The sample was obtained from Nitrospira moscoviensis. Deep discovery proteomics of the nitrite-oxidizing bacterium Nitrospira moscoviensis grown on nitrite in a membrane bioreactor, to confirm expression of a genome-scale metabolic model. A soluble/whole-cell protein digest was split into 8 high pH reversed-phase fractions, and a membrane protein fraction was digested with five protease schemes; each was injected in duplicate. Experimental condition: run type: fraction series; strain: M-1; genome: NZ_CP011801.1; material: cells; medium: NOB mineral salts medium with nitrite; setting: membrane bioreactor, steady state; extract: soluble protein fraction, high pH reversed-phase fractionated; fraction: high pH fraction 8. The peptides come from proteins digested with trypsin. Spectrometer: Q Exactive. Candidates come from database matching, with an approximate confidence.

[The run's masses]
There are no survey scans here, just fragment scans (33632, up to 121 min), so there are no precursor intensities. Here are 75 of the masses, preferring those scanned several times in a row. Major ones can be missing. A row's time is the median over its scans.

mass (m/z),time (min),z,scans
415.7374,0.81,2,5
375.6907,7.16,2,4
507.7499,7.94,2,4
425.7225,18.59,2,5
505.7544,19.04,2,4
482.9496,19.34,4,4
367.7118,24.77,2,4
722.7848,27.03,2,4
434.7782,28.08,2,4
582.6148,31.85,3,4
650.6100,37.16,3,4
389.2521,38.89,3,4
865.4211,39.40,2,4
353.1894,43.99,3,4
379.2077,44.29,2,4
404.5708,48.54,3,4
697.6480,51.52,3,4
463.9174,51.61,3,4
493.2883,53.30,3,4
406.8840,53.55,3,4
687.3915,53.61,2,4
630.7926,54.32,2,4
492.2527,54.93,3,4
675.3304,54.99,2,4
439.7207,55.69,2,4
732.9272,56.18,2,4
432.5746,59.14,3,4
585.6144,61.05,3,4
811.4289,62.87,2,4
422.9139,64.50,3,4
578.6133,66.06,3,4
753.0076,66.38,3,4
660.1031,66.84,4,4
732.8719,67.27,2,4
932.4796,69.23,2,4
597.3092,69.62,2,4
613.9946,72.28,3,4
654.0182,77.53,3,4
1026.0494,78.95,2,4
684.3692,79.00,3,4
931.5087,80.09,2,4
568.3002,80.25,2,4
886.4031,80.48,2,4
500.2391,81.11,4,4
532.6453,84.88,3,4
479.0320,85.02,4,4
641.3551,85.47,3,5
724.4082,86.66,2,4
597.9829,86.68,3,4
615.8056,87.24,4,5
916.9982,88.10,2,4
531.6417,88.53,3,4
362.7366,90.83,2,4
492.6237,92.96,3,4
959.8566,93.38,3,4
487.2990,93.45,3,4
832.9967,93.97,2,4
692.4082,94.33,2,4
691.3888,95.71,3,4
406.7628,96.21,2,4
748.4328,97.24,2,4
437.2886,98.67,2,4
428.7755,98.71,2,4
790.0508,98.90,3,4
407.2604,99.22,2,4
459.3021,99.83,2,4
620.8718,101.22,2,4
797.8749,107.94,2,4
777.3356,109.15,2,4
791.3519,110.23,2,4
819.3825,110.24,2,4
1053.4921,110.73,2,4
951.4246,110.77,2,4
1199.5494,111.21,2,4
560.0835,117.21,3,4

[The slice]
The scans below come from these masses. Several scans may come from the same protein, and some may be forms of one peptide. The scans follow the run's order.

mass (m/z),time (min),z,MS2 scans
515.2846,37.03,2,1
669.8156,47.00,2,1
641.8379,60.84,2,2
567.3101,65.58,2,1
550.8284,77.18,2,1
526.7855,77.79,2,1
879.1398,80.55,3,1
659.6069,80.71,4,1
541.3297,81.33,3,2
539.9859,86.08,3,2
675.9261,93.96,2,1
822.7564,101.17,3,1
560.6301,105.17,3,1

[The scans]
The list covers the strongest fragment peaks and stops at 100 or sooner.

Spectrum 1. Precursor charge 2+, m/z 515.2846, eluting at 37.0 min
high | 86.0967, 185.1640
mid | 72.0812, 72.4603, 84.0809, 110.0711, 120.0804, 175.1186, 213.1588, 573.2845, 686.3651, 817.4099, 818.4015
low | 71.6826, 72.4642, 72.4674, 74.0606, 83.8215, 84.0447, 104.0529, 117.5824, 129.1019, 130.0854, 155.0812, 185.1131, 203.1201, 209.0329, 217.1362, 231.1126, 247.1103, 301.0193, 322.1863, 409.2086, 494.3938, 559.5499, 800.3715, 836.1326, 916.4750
Fragment matches:
mz,ion
72.0812,immonium V
86.0967,immonium L/I
104.0529,immonium M
110.0711,immonium H
120.0804,immonium F
175.1186,y1
185.1640,a2
213.1588,b2
322.1863,y2
409.2086,y6(2+)
573.2845,y4
686.3651,y5
817.4099,y6
916.4750,y7
Suggested sequence: IVMLNHFR (99%)
Source protein: Phosphatidylethanolamine N-methyltransferase (pmtA, A0A0K2G7A6)

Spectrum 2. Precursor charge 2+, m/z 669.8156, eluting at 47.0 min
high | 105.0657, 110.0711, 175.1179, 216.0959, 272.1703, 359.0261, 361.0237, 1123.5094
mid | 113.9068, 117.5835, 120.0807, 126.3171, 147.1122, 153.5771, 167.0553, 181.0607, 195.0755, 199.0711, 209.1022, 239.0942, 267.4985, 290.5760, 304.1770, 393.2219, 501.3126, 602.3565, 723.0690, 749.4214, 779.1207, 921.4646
Fragment matches:
mz,ion
120.0807,immonium F
175.1179,y1
199.0711,b2-NH3
216.0959,b2
501.3126,y4
602.3565,y5
749.4214,y6
921.4646,y8
1123.5094,y10
Suggested sequence: SQSDGDFTLNVR (99%)
Source protein: Carbamoyltransferase (NITMOv2_3683, A0A0K2GGI8)

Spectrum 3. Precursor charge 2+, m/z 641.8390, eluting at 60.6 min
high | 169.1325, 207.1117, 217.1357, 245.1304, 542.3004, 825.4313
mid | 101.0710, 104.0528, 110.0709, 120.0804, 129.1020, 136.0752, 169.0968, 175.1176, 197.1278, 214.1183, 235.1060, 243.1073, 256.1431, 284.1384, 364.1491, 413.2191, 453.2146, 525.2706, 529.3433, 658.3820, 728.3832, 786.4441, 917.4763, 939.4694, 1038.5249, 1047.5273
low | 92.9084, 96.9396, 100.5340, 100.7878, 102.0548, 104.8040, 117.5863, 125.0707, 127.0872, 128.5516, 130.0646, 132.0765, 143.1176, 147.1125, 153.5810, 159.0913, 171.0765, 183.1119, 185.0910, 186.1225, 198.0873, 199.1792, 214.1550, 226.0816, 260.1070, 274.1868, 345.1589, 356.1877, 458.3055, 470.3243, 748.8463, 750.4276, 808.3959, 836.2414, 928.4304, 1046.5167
Fragment matches:
mz,ion
104.0528,immonium M
159.0913,immonium W
175.1176,y1
217.1357,a2
245.1304,b2
274.1868,y2
345.1589,internal MVN
413.2191,y7(2+)
525.2706,y5-NH3
542.3004,y5
728.3832,y6
825.4313,y7
939.4694,y8
Suggested sequence: LMVNPWPGNVR (99%)
Source protein: Putative DNA-binding response regulator in two-component system (yfhA, A0A0K2GCF9)
Further peaks fit a co-eluting peptide: SFEMQEALAVR, charge 2, m/z 640.82; its peaks: b2 235.1060, b3 364.1491, y4 458.3055, y5 529.3433, y6 658.3820, y7 786.4441, y8 917.4763, y9 1046.5167

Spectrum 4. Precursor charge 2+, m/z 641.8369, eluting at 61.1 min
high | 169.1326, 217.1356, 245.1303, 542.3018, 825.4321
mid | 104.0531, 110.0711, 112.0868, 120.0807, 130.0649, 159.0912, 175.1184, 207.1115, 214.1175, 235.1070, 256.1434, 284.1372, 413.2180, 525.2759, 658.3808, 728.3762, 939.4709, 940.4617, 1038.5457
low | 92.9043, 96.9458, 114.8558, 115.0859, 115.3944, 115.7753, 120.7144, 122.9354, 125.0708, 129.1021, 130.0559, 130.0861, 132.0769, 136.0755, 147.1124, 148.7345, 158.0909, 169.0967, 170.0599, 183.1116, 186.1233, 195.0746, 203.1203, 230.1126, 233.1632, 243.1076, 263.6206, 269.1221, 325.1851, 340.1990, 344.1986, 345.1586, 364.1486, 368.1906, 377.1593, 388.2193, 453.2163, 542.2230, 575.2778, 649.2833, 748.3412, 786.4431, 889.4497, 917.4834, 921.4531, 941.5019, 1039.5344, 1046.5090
The same precursor as scan 3. Recurring here: that scan's b2, y1, y5, y6, y7, y7(2+) and y8.
Fragment matches:
mz,ion
104.0531,immonium M
112.0868,immonium R-NH3
158.0909,y1-NH3
159.0912,immonium W
175.1184,y1
186.1233,internal VN-CO
214.1175,internal VN
217.1356,a2
245.1303,b2
256.1434,internal PW-CO
269.1221,internal PGN
284.1372,internal PW
344.1986,b3
345.1586,internal MVN
368.1906,internal PGNV
413.2180,y7(2+)
525.2759,y5-NH3
542.3018,y5
728.3762,y6
825.4321,y7
939.4709,y8
1038.5457,y9
Suggested sequence: LMVNPWPGNVR (99%)
Source protein: Putative DNA-binding response regulator in two-component system (yfhA, A0A0K2GCF9)
Further peaks fit a co-eluting peptide: SFEMQEALAVR, charge 2, m/z 640.82; its peaks: b2 235.1070, b3 364.1486, y6 658.3808, y7 786.4431, y8 917.4834

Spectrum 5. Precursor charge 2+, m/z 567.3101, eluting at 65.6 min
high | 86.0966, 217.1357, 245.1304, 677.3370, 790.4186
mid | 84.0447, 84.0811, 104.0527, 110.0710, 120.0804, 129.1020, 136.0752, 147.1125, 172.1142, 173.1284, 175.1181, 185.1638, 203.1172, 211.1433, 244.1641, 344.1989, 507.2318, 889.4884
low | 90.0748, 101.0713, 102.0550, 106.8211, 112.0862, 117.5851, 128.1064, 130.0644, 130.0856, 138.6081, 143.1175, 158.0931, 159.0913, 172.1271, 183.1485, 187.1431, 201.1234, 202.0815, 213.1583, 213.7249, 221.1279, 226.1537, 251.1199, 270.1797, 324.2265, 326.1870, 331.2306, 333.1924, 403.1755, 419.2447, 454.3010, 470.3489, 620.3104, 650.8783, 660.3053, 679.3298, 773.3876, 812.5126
Fragment matches:
mz,ion
86.0966,immonium L/I
104.0527,immonium M
112.0862,immonium R-NH3
158.0931,y1-NH3
173.1284,internal LS-CO
175.1181,y1
185.1638,internal LV-CO
201.1234,internal LS
202.0815,internal SN
213.1583,internal LV
217.1357,a2
245.1304,b2
270.1797,internal VLG
326.1870,b3-H2O
344.1989,b3
403.1755,y3-NH3
507.2318,y4
620.3104,y5
660.3053,y6-NH3
677.3370,y6
773.3876,y7-NH3
790.4186,y7
889.4884,y8
Suggested sequence: MLVLGLSNMR (99%)
Source protein: Carbamoyltransferase (NITMOv2_3683, A0A0K2GGI8)

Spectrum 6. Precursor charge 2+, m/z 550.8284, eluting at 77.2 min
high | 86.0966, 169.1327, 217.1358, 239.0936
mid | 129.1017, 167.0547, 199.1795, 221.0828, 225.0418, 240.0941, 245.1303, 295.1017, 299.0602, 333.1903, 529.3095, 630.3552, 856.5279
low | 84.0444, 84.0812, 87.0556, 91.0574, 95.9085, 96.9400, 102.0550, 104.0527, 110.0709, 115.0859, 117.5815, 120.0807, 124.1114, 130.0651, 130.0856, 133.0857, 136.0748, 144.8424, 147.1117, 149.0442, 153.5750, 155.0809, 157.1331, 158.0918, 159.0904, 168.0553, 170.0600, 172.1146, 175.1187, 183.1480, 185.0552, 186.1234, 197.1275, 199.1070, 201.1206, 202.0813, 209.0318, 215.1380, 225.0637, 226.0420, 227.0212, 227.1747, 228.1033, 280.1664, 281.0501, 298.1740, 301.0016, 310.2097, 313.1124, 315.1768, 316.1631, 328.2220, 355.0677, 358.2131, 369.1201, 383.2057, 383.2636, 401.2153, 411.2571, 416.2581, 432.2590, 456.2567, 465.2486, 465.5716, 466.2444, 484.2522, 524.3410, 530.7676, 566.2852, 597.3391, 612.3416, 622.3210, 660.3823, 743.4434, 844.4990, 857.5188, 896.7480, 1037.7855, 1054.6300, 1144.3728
Fragment matches:
mz,ion
84.0812,immonium K-NH3
86.0966,immonium L/I
104.0527,immonium M
129.1017,y1-H2O
130.0856,y1-NH3
147.1117,y1
159.0904,immonium W
217.1358,a2
245.1303,b2
280.1664,internal TPV-H2O
298.1740,internal TPV
310.2097,internal LIT-H2O
315.1768,y2-H2O
316.1631,y2-NH3
328.2220,internal LIT
333.1903,y2
358.2131,b3
383.2057,internal PVW
411.2571,internal ITPV
432.2590,y3
484.2522,internal TPVW
529.3095,y4
612.3416,y5-H2O
630.3552,y5
743.4434,y6
856.5279,y7
Suggested sequence: LMLITPVWK (99%)
Source protein: Putative Proline iminopeptidase (NITMOv2_3217, A0A0K2GFI6)

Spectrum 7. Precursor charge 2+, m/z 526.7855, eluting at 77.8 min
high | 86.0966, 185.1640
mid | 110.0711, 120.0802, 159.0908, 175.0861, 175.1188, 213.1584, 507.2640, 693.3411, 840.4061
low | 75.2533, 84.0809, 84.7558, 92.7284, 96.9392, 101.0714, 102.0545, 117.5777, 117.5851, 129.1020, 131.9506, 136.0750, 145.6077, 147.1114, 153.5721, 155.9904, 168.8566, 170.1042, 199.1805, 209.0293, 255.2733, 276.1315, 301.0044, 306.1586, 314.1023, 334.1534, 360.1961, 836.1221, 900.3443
Fragment matches:
mz,ion
86.0966,immonium L/I
101.0714,immonium Q
120.0802,immonium F
159.0908,immonium W
175.1188,y1
185.1640,a2
213.1584,b2
276.1315,internal FQ
306.1586,internal FW-CO
334.1534,internal FW
360.1961,y3
507.2640,y4
693.3411,y5
840.4061,y6
Suggested sequence: LVFWFQGR (99%)
Source protein: Carbamoyltransferase (NITMOv2_3683, A0A0K2GGI8)

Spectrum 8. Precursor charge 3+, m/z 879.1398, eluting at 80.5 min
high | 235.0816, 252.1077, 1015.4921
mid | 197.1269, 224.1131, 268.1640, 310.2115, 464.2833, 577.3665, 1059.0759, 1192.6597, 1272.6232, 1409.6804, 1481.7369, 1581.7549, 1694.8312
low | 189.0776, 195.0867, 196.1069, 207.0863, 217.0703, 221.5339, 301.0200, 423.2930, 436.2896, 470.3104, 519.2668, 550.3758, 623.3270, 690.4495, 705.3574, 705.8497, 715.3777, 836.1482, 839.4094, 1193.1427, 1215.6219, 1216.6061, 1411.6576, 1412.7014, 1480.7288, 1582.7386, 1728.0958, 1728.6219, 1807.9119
Fragment matches:
mz,ion
195.0867,internal HG
197.1269,internal PV
224.1131,a2
235.0816,b2-NH3
252.1077,b2
268.1640,internal PGL
310.2115,internal LPV
423.2930,internal LPVI
464.2833,internal PGLPV
519.2668,b5
577.3665,internal PGLPVI
705.3574,y13(2+)
715.3777,b7
839.4094,y16-NH3(2+)
1015.4921,y9
1059.0759,y20(2+)
1192.6597,y23(2+)
1215.6219,y11
1272.6232,y12
1409.6804,y13
1480.7288,y14
1481.7369,y14 iso1
1581.7549,y15
1694.8312,y16
1807.9119,y17
Suggested sequence: NHPGLPVIILTAHGSIPNAVEAMQR (90%)
Source protein: Putative DNA-binding response regulator in two-component system (yfhA, A0A0K2GCF9)

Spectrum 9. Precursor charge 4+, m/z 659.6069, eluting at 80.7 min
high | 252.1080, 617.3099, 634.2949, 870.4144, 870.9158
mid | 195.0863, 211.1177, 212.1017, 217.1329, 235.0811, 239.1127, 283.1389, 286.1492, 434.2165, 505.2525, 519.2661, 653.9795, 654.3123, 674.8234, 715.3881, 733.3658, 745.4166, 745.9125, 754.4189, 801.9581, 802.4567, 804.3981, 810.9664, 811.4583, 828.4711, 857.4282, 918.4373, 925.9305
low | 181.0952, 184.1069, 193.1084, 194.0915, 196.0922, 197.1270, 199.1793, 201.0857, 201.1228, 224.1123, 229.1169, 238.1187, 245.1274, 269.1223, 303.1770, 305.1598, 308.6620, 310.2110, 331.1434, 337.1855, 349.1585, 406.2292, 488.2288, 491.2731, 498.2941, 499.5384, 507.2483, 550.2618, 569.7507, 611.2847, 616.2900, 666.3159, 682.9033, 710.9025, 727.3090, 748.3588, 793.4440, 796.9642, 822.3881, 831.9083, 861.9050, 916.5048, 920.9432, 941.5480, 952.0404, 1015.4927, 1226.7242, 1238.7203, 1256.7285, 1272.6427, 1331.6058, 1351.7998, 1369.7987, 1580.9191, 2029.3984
Same neutral mass as scan 8, at another charge and at about the same time. Shared peaks include scan 8's b2, b5, b7, y9 and y12.
Fragment matches:
mz,ion
184.1069,internal PN-CO
195.0863,internal HG
196.0922,internal HG iso1
197.1270,internal PV
201.0857,internal EA
201.1228,internal SI
212.1017,internal PN
224.1123,a2
229.1169,internal VE
235.0811,b2-NH3
252.1080,b2
283.1389,internal PNA
286.1492,y2-NH3
303.1770,y2
308.6620,b6(2+)
310.2110,internal LPV
331.1434,internal AMQ
349.1585,b3
406.2292,b8-NH3(2+)
434.2165,y3
488.2288,y4-NH3
491.2731,a5
505.2525,y4
519.2661,b5
616.2900,y5-H2O
634.2949,y5
710.9025,b14(2+)
715.3881,b7
733.3658,y6
745.4166,b15-H2O(2+)
745.9125,b15-NH3(2+)
754.4189,b15(2+)
801.9581,b16-H2O(2+)
802.4567,b16-NH3(2+)
804.3981,y7
810.9664,b16(2+)
828.4711,b8
916.5048,b18(2+)
918.4373,y8
941.5480,b9
952.0404,b19(2+)
1015.4927,y9
1226.7242,b12
1272.6427,y12
Suggested sequence: NHPGLPVIILTAHGSIPNAVEAMQR (99%)
Source protein: Putative DNA-binding response regulator in two-component system (yfhA, A0A0K2GCF9)

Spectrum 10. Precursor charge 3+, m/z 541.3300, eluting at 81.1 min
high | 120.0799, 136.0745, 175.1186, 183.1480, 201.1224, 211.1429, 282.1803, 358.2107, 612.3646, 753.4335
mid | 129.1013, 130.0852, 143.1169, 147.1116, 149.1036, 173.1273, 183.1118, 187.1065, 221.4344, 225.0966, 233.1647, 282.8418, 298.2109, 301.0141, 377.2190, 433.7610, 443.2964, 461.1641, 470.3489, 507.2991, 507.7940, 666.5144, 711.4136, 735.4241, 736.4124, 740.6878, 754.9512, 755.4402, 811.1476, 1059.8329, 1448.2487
Fragment matches:
mz,ion
120.0799,immonium F
173.1273,a2
175.1186,y1
183.1118,b2-H2O
183.1480,internal PL-CO
187.1065,internal SV
201.1224,b2
211.1429,internal PL
282.1803,b3-H2O
358.2107,internal PLF
377.2190,y6(2+)
433.7610,y7(2+)
507.2991,y8(2+)
612.3646,y10(2+)
735.4241,y6-H2O
736.4124,y6-NH3
753.4335,y6
754.9512,y13(2+)
Suggested sequence: ISVVPLFIPPLRDR (99%)
Source protein: Putative DNA-binding response regulator in two-component system (yfhA, A0A0K2GCF9)

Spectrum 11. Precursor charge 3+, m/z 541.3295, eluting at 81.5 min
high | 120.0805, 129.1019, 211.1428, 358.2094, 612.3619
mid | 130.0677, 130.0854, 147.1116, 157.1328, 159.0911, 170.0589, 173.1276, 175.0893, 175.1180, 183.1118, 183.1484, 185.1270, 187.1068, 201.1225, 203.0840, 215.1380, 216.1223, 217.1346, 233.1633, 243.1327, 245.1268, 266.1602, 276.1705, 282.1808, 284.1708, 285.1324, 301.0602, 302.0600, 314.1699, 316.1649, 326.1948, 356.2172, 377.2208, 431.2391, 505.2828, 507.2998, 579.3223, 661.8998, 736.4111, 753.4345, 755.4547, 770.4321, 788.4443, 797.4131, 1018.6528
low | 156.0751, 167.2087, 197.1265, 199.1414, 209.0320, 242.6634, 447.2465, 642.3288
The same precursor as scan 10 and at about the same time. The peaks in common include that scan's b2, y1, y6, y6(2+), y8(2+) and y10(2+).
Fragment matches:
mz,ion
120.0805,immonium F
173.1276,a2
175.1180,y1
183.1118,b2-H2O
201.1225,b2
282.1808,b3-H2O
358.2094,internal PLF
377.2208,y6(2+)
507.2998,y8(2+)
579.3223,internal PPLRD
612.3619,y10(2+)
661.8998,y11(2+)
736.4111,y6-NH3
753.4345,y6
Suggested sequence: ISVVPLFIPPLRDR (90%)
Source protein: Putative DNA-binding response regulator in two-component system (yfhA, A0A0K2GCF9)

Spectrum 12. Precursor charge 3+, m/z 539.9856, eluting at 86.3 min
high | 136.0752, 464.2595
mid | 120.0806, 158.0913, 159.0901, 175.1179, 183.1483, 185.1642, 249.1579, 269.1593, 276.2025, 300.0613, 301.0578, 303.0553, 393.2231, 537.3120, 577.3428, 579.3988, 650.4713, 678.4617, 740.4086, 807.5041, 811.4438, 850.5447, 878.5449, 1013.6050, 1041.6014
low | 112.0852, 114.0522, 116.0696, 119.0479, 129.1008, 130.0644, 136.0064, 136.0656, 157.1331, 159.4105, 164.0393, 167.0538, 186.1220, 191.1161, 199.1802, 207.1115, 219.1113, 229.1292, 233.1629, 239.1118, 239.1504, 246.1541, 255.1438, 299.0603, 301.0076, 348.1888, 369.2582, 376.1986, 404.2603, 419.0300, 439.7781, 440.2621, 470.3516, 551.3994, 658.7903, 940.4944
Fragment matches:
mz,ion
112.0852,immonium R-NH3
120.0806,immonium F
136.0752,immonium Y
158.0913,y1-NH3
175.1179,y1
185.1642,a2
191.1161,internal AF-CO
219.1113,internal AF
229.1292,y2-NH3
246.1541,y2
348.1888,internal AYL
369.2582,b3
376.1986,y3-NH3
393.2231,y3
404.2603,b7(2+)
439.7781,b8(2+)
464.2595,y4
551.3994,a5
577.3428,y5
579.3988,b5
650.4713,a6
678.4617,b6
740.4086,y6
807.5041,b7
811.4438,y7
850.5447,a8
878.5449,b8
940.4944,y8
1013.6050,a9
1041.6014,b9
Suggested sequence: LVRPLVEAYLAFAR (99%)
Source protein: Transcriptional regulator, MarR family (NITMOv2_0471, A0A0K2G8K2)

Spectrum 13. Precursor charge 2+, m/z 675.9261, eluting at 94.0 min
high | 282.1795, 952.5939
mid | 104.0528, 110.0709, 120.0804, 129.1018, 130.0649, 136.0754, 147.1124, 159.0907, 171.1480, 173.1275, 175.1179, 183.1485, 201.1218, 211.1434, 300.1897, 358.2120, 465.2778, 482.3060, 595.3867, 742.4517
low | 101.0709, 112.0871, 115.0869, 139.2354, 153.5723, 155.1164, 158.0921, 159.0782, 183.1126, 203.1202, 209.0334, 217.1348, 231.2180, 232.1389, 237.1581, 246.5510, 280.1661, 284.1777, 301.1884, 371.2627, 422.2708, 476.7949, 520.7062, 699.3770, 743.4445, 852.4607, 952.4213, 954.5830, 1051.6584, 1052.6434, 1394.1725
Against scan 11, this peptide measures about 271.13 Da lighter. Shared peaks include that scan's b2 and y1. Moved by the same mass, divided by the ion's charge: scan 11's y6 to 482.3060 (y4 here), y10(2+) to 476.7949 (y8(2+) here).
Fragment matches:
mz,ion
112.0871,immonium R-NH3
120.0804,immonium F
158.0921,y1-NH3
173.1275,a2
175.1179,y1
183.1126,b2-H2O
183.1485,internal PL-CO
201.1218,b2
211.1434,internal PL
282.1795,b3-H2O
300.1897,b3
358.2120,internal PLF
465.2778,y4-NH3
476.7949,y8(2+)
482.3060,y4
595.3867,y5
742.4517,y6
952.5939,y8
1051.6584,y9
Suggested sequence: ISVVPLFIPPLR (99%)
Source protein: Putative DNA-binding response regulator in two-component system (yfhA, A0A0K2GCF9)

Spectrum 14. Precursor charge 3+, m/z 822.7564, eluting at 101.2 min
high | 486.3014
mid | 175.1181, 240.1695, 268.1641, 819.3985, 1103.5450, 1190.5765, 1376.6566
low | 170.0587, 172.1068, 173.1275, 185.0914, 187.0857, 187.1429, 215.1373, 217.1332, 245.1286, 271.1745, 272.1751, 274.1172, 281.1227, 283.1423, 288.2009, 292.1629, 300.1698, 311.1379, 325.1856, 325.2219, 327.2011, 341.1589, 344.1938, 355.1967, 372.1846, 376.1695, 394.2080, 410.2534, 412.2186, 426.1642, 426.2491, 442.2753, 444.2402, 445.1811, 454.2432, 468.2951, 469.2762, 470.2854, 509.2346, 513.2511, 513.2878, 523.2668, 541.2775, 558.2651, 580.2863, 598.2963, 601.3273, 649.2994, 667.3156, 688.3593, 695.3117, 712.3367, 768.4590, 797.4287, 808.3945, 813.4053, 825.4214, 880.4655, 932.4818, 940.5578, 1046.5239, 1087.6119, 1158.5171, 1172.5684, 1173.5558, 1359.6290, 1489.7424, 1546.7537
Fragment matches:
mz,ion
283.1423,a2
311.1379,b2
327.2011,y6-H2O(2+)
426.1642,b3
444.2402,y4
768.4590,y7
880.4655,y16(2+)
1087.6119,y10
Suggested sequence: YFDLPAPSPFMLFTAPVKPEAK (90%)
Source protein: Carbamoyltransferase (NITMOv2_3683, A0A0K2GGI8)

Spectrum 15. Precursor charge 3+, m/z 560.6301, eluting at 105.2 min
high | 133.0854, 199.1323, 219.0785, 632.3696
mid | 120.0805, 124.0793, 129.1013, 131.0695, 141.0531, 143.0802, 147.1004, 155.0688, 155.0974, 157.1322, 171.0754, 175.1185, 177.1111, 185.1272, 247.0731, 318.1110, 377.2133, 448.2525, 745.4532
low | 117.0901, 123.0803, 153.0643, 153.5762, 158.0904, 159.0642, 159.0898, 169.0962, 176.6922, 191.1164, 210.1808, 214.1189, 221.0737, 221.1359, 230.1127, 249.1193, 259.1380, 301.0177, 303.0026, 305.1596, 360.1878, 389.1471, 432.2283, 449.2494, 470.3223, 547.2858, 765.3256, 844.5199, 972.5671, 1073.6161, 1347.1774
Fragment matches:
mz,ion
120.0805,immonium F
143.0802,internal AA
157.1322,internal LA-CO
158.0904,y1-NH3
175.1185,y1
185.1272,internal LA
214.1189,internal AAA
219.0785,a2
230.1127,internal TGA
247.0731,b2
259.1380,y2-NH3
318.1110,b3
360.1878,y3-NH3
377.2133,y3
389.1471,b4
448.2525,y4
632.3696,y6
745.4532,y7
765.3256,b8
844.5199,y8
972.5671,y10
1073.6161,y11
Suggested sequence: DMAAAFTGAVLALATTR (99%)
Source protein: DUF2238 domain-containing protein (NITMOv2_3910, A0A0K2GH81)

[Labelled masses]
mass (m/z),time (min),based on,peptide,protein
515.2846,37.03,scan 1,IVMLNHFR,pmtA
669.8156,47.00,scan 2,SQSDGDFTLNVR,Carbamoyltransferase (A0A0K2GGI8)
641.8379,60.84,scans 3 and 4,LMVNPWPGNVR,yfhA
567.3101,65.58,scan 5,MLVLGLSNMR,Carbamoyltransferase (A0A0K2GGI8)
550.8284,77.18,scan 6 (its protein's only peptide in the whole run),LMLITPVWK,Putative Proline iminopeptidase (A0A0K2GFI6) (rests on one peptide)
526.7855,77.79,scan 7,LVFWFQGR,Carbamoyltransferase (A0A0K2GGI8)
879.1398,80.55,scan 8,NHPGLPVIILTAHGSIPNAVEAMQR,yfhA
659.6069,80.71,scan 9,NHPGLPVIILTAHGSIPNAVEAMQR,yfhA
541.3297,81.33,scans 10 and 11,ISVVPLFIPPLRDR,yfhA
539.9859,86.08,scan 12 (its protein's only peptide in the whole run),LVRPLVEAYLAFAR,"Transcriptional regulator, MarR family (A0A0K2G8K2) (rests on one peptide)"
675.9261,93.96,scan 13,ISVVPLFIPPLR,yfhA
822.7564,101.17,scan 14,YFDLPAPSPFMLFTAPVKPEAK,Carbamoyltransferase (A0A0K2GGI8)
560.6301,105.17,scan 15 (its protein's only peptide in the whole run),DMAAAFTGAVLALATTR,DUF2238 domain-containing protein (A0A0K2GH81) (rests on one peptide)

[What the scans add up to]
- Scans 2, 5, 7 and 14: 4 peptides of Carbamoyltransferase (NITMOv2_3683, A0A0K2GGI8). These scans cover residues 1-10, 228-239, 407-414 and 465-486 of its 575 residues.
- Scans 3, 4, 8, 9, 10, 11 and 13: 4 peptides of Putative DNA-binding response regulator in two-component system (yfhA, A0A0K2GCF9). These scans cover residues 72-96, 305-318 and 352-362 of its 474 residues.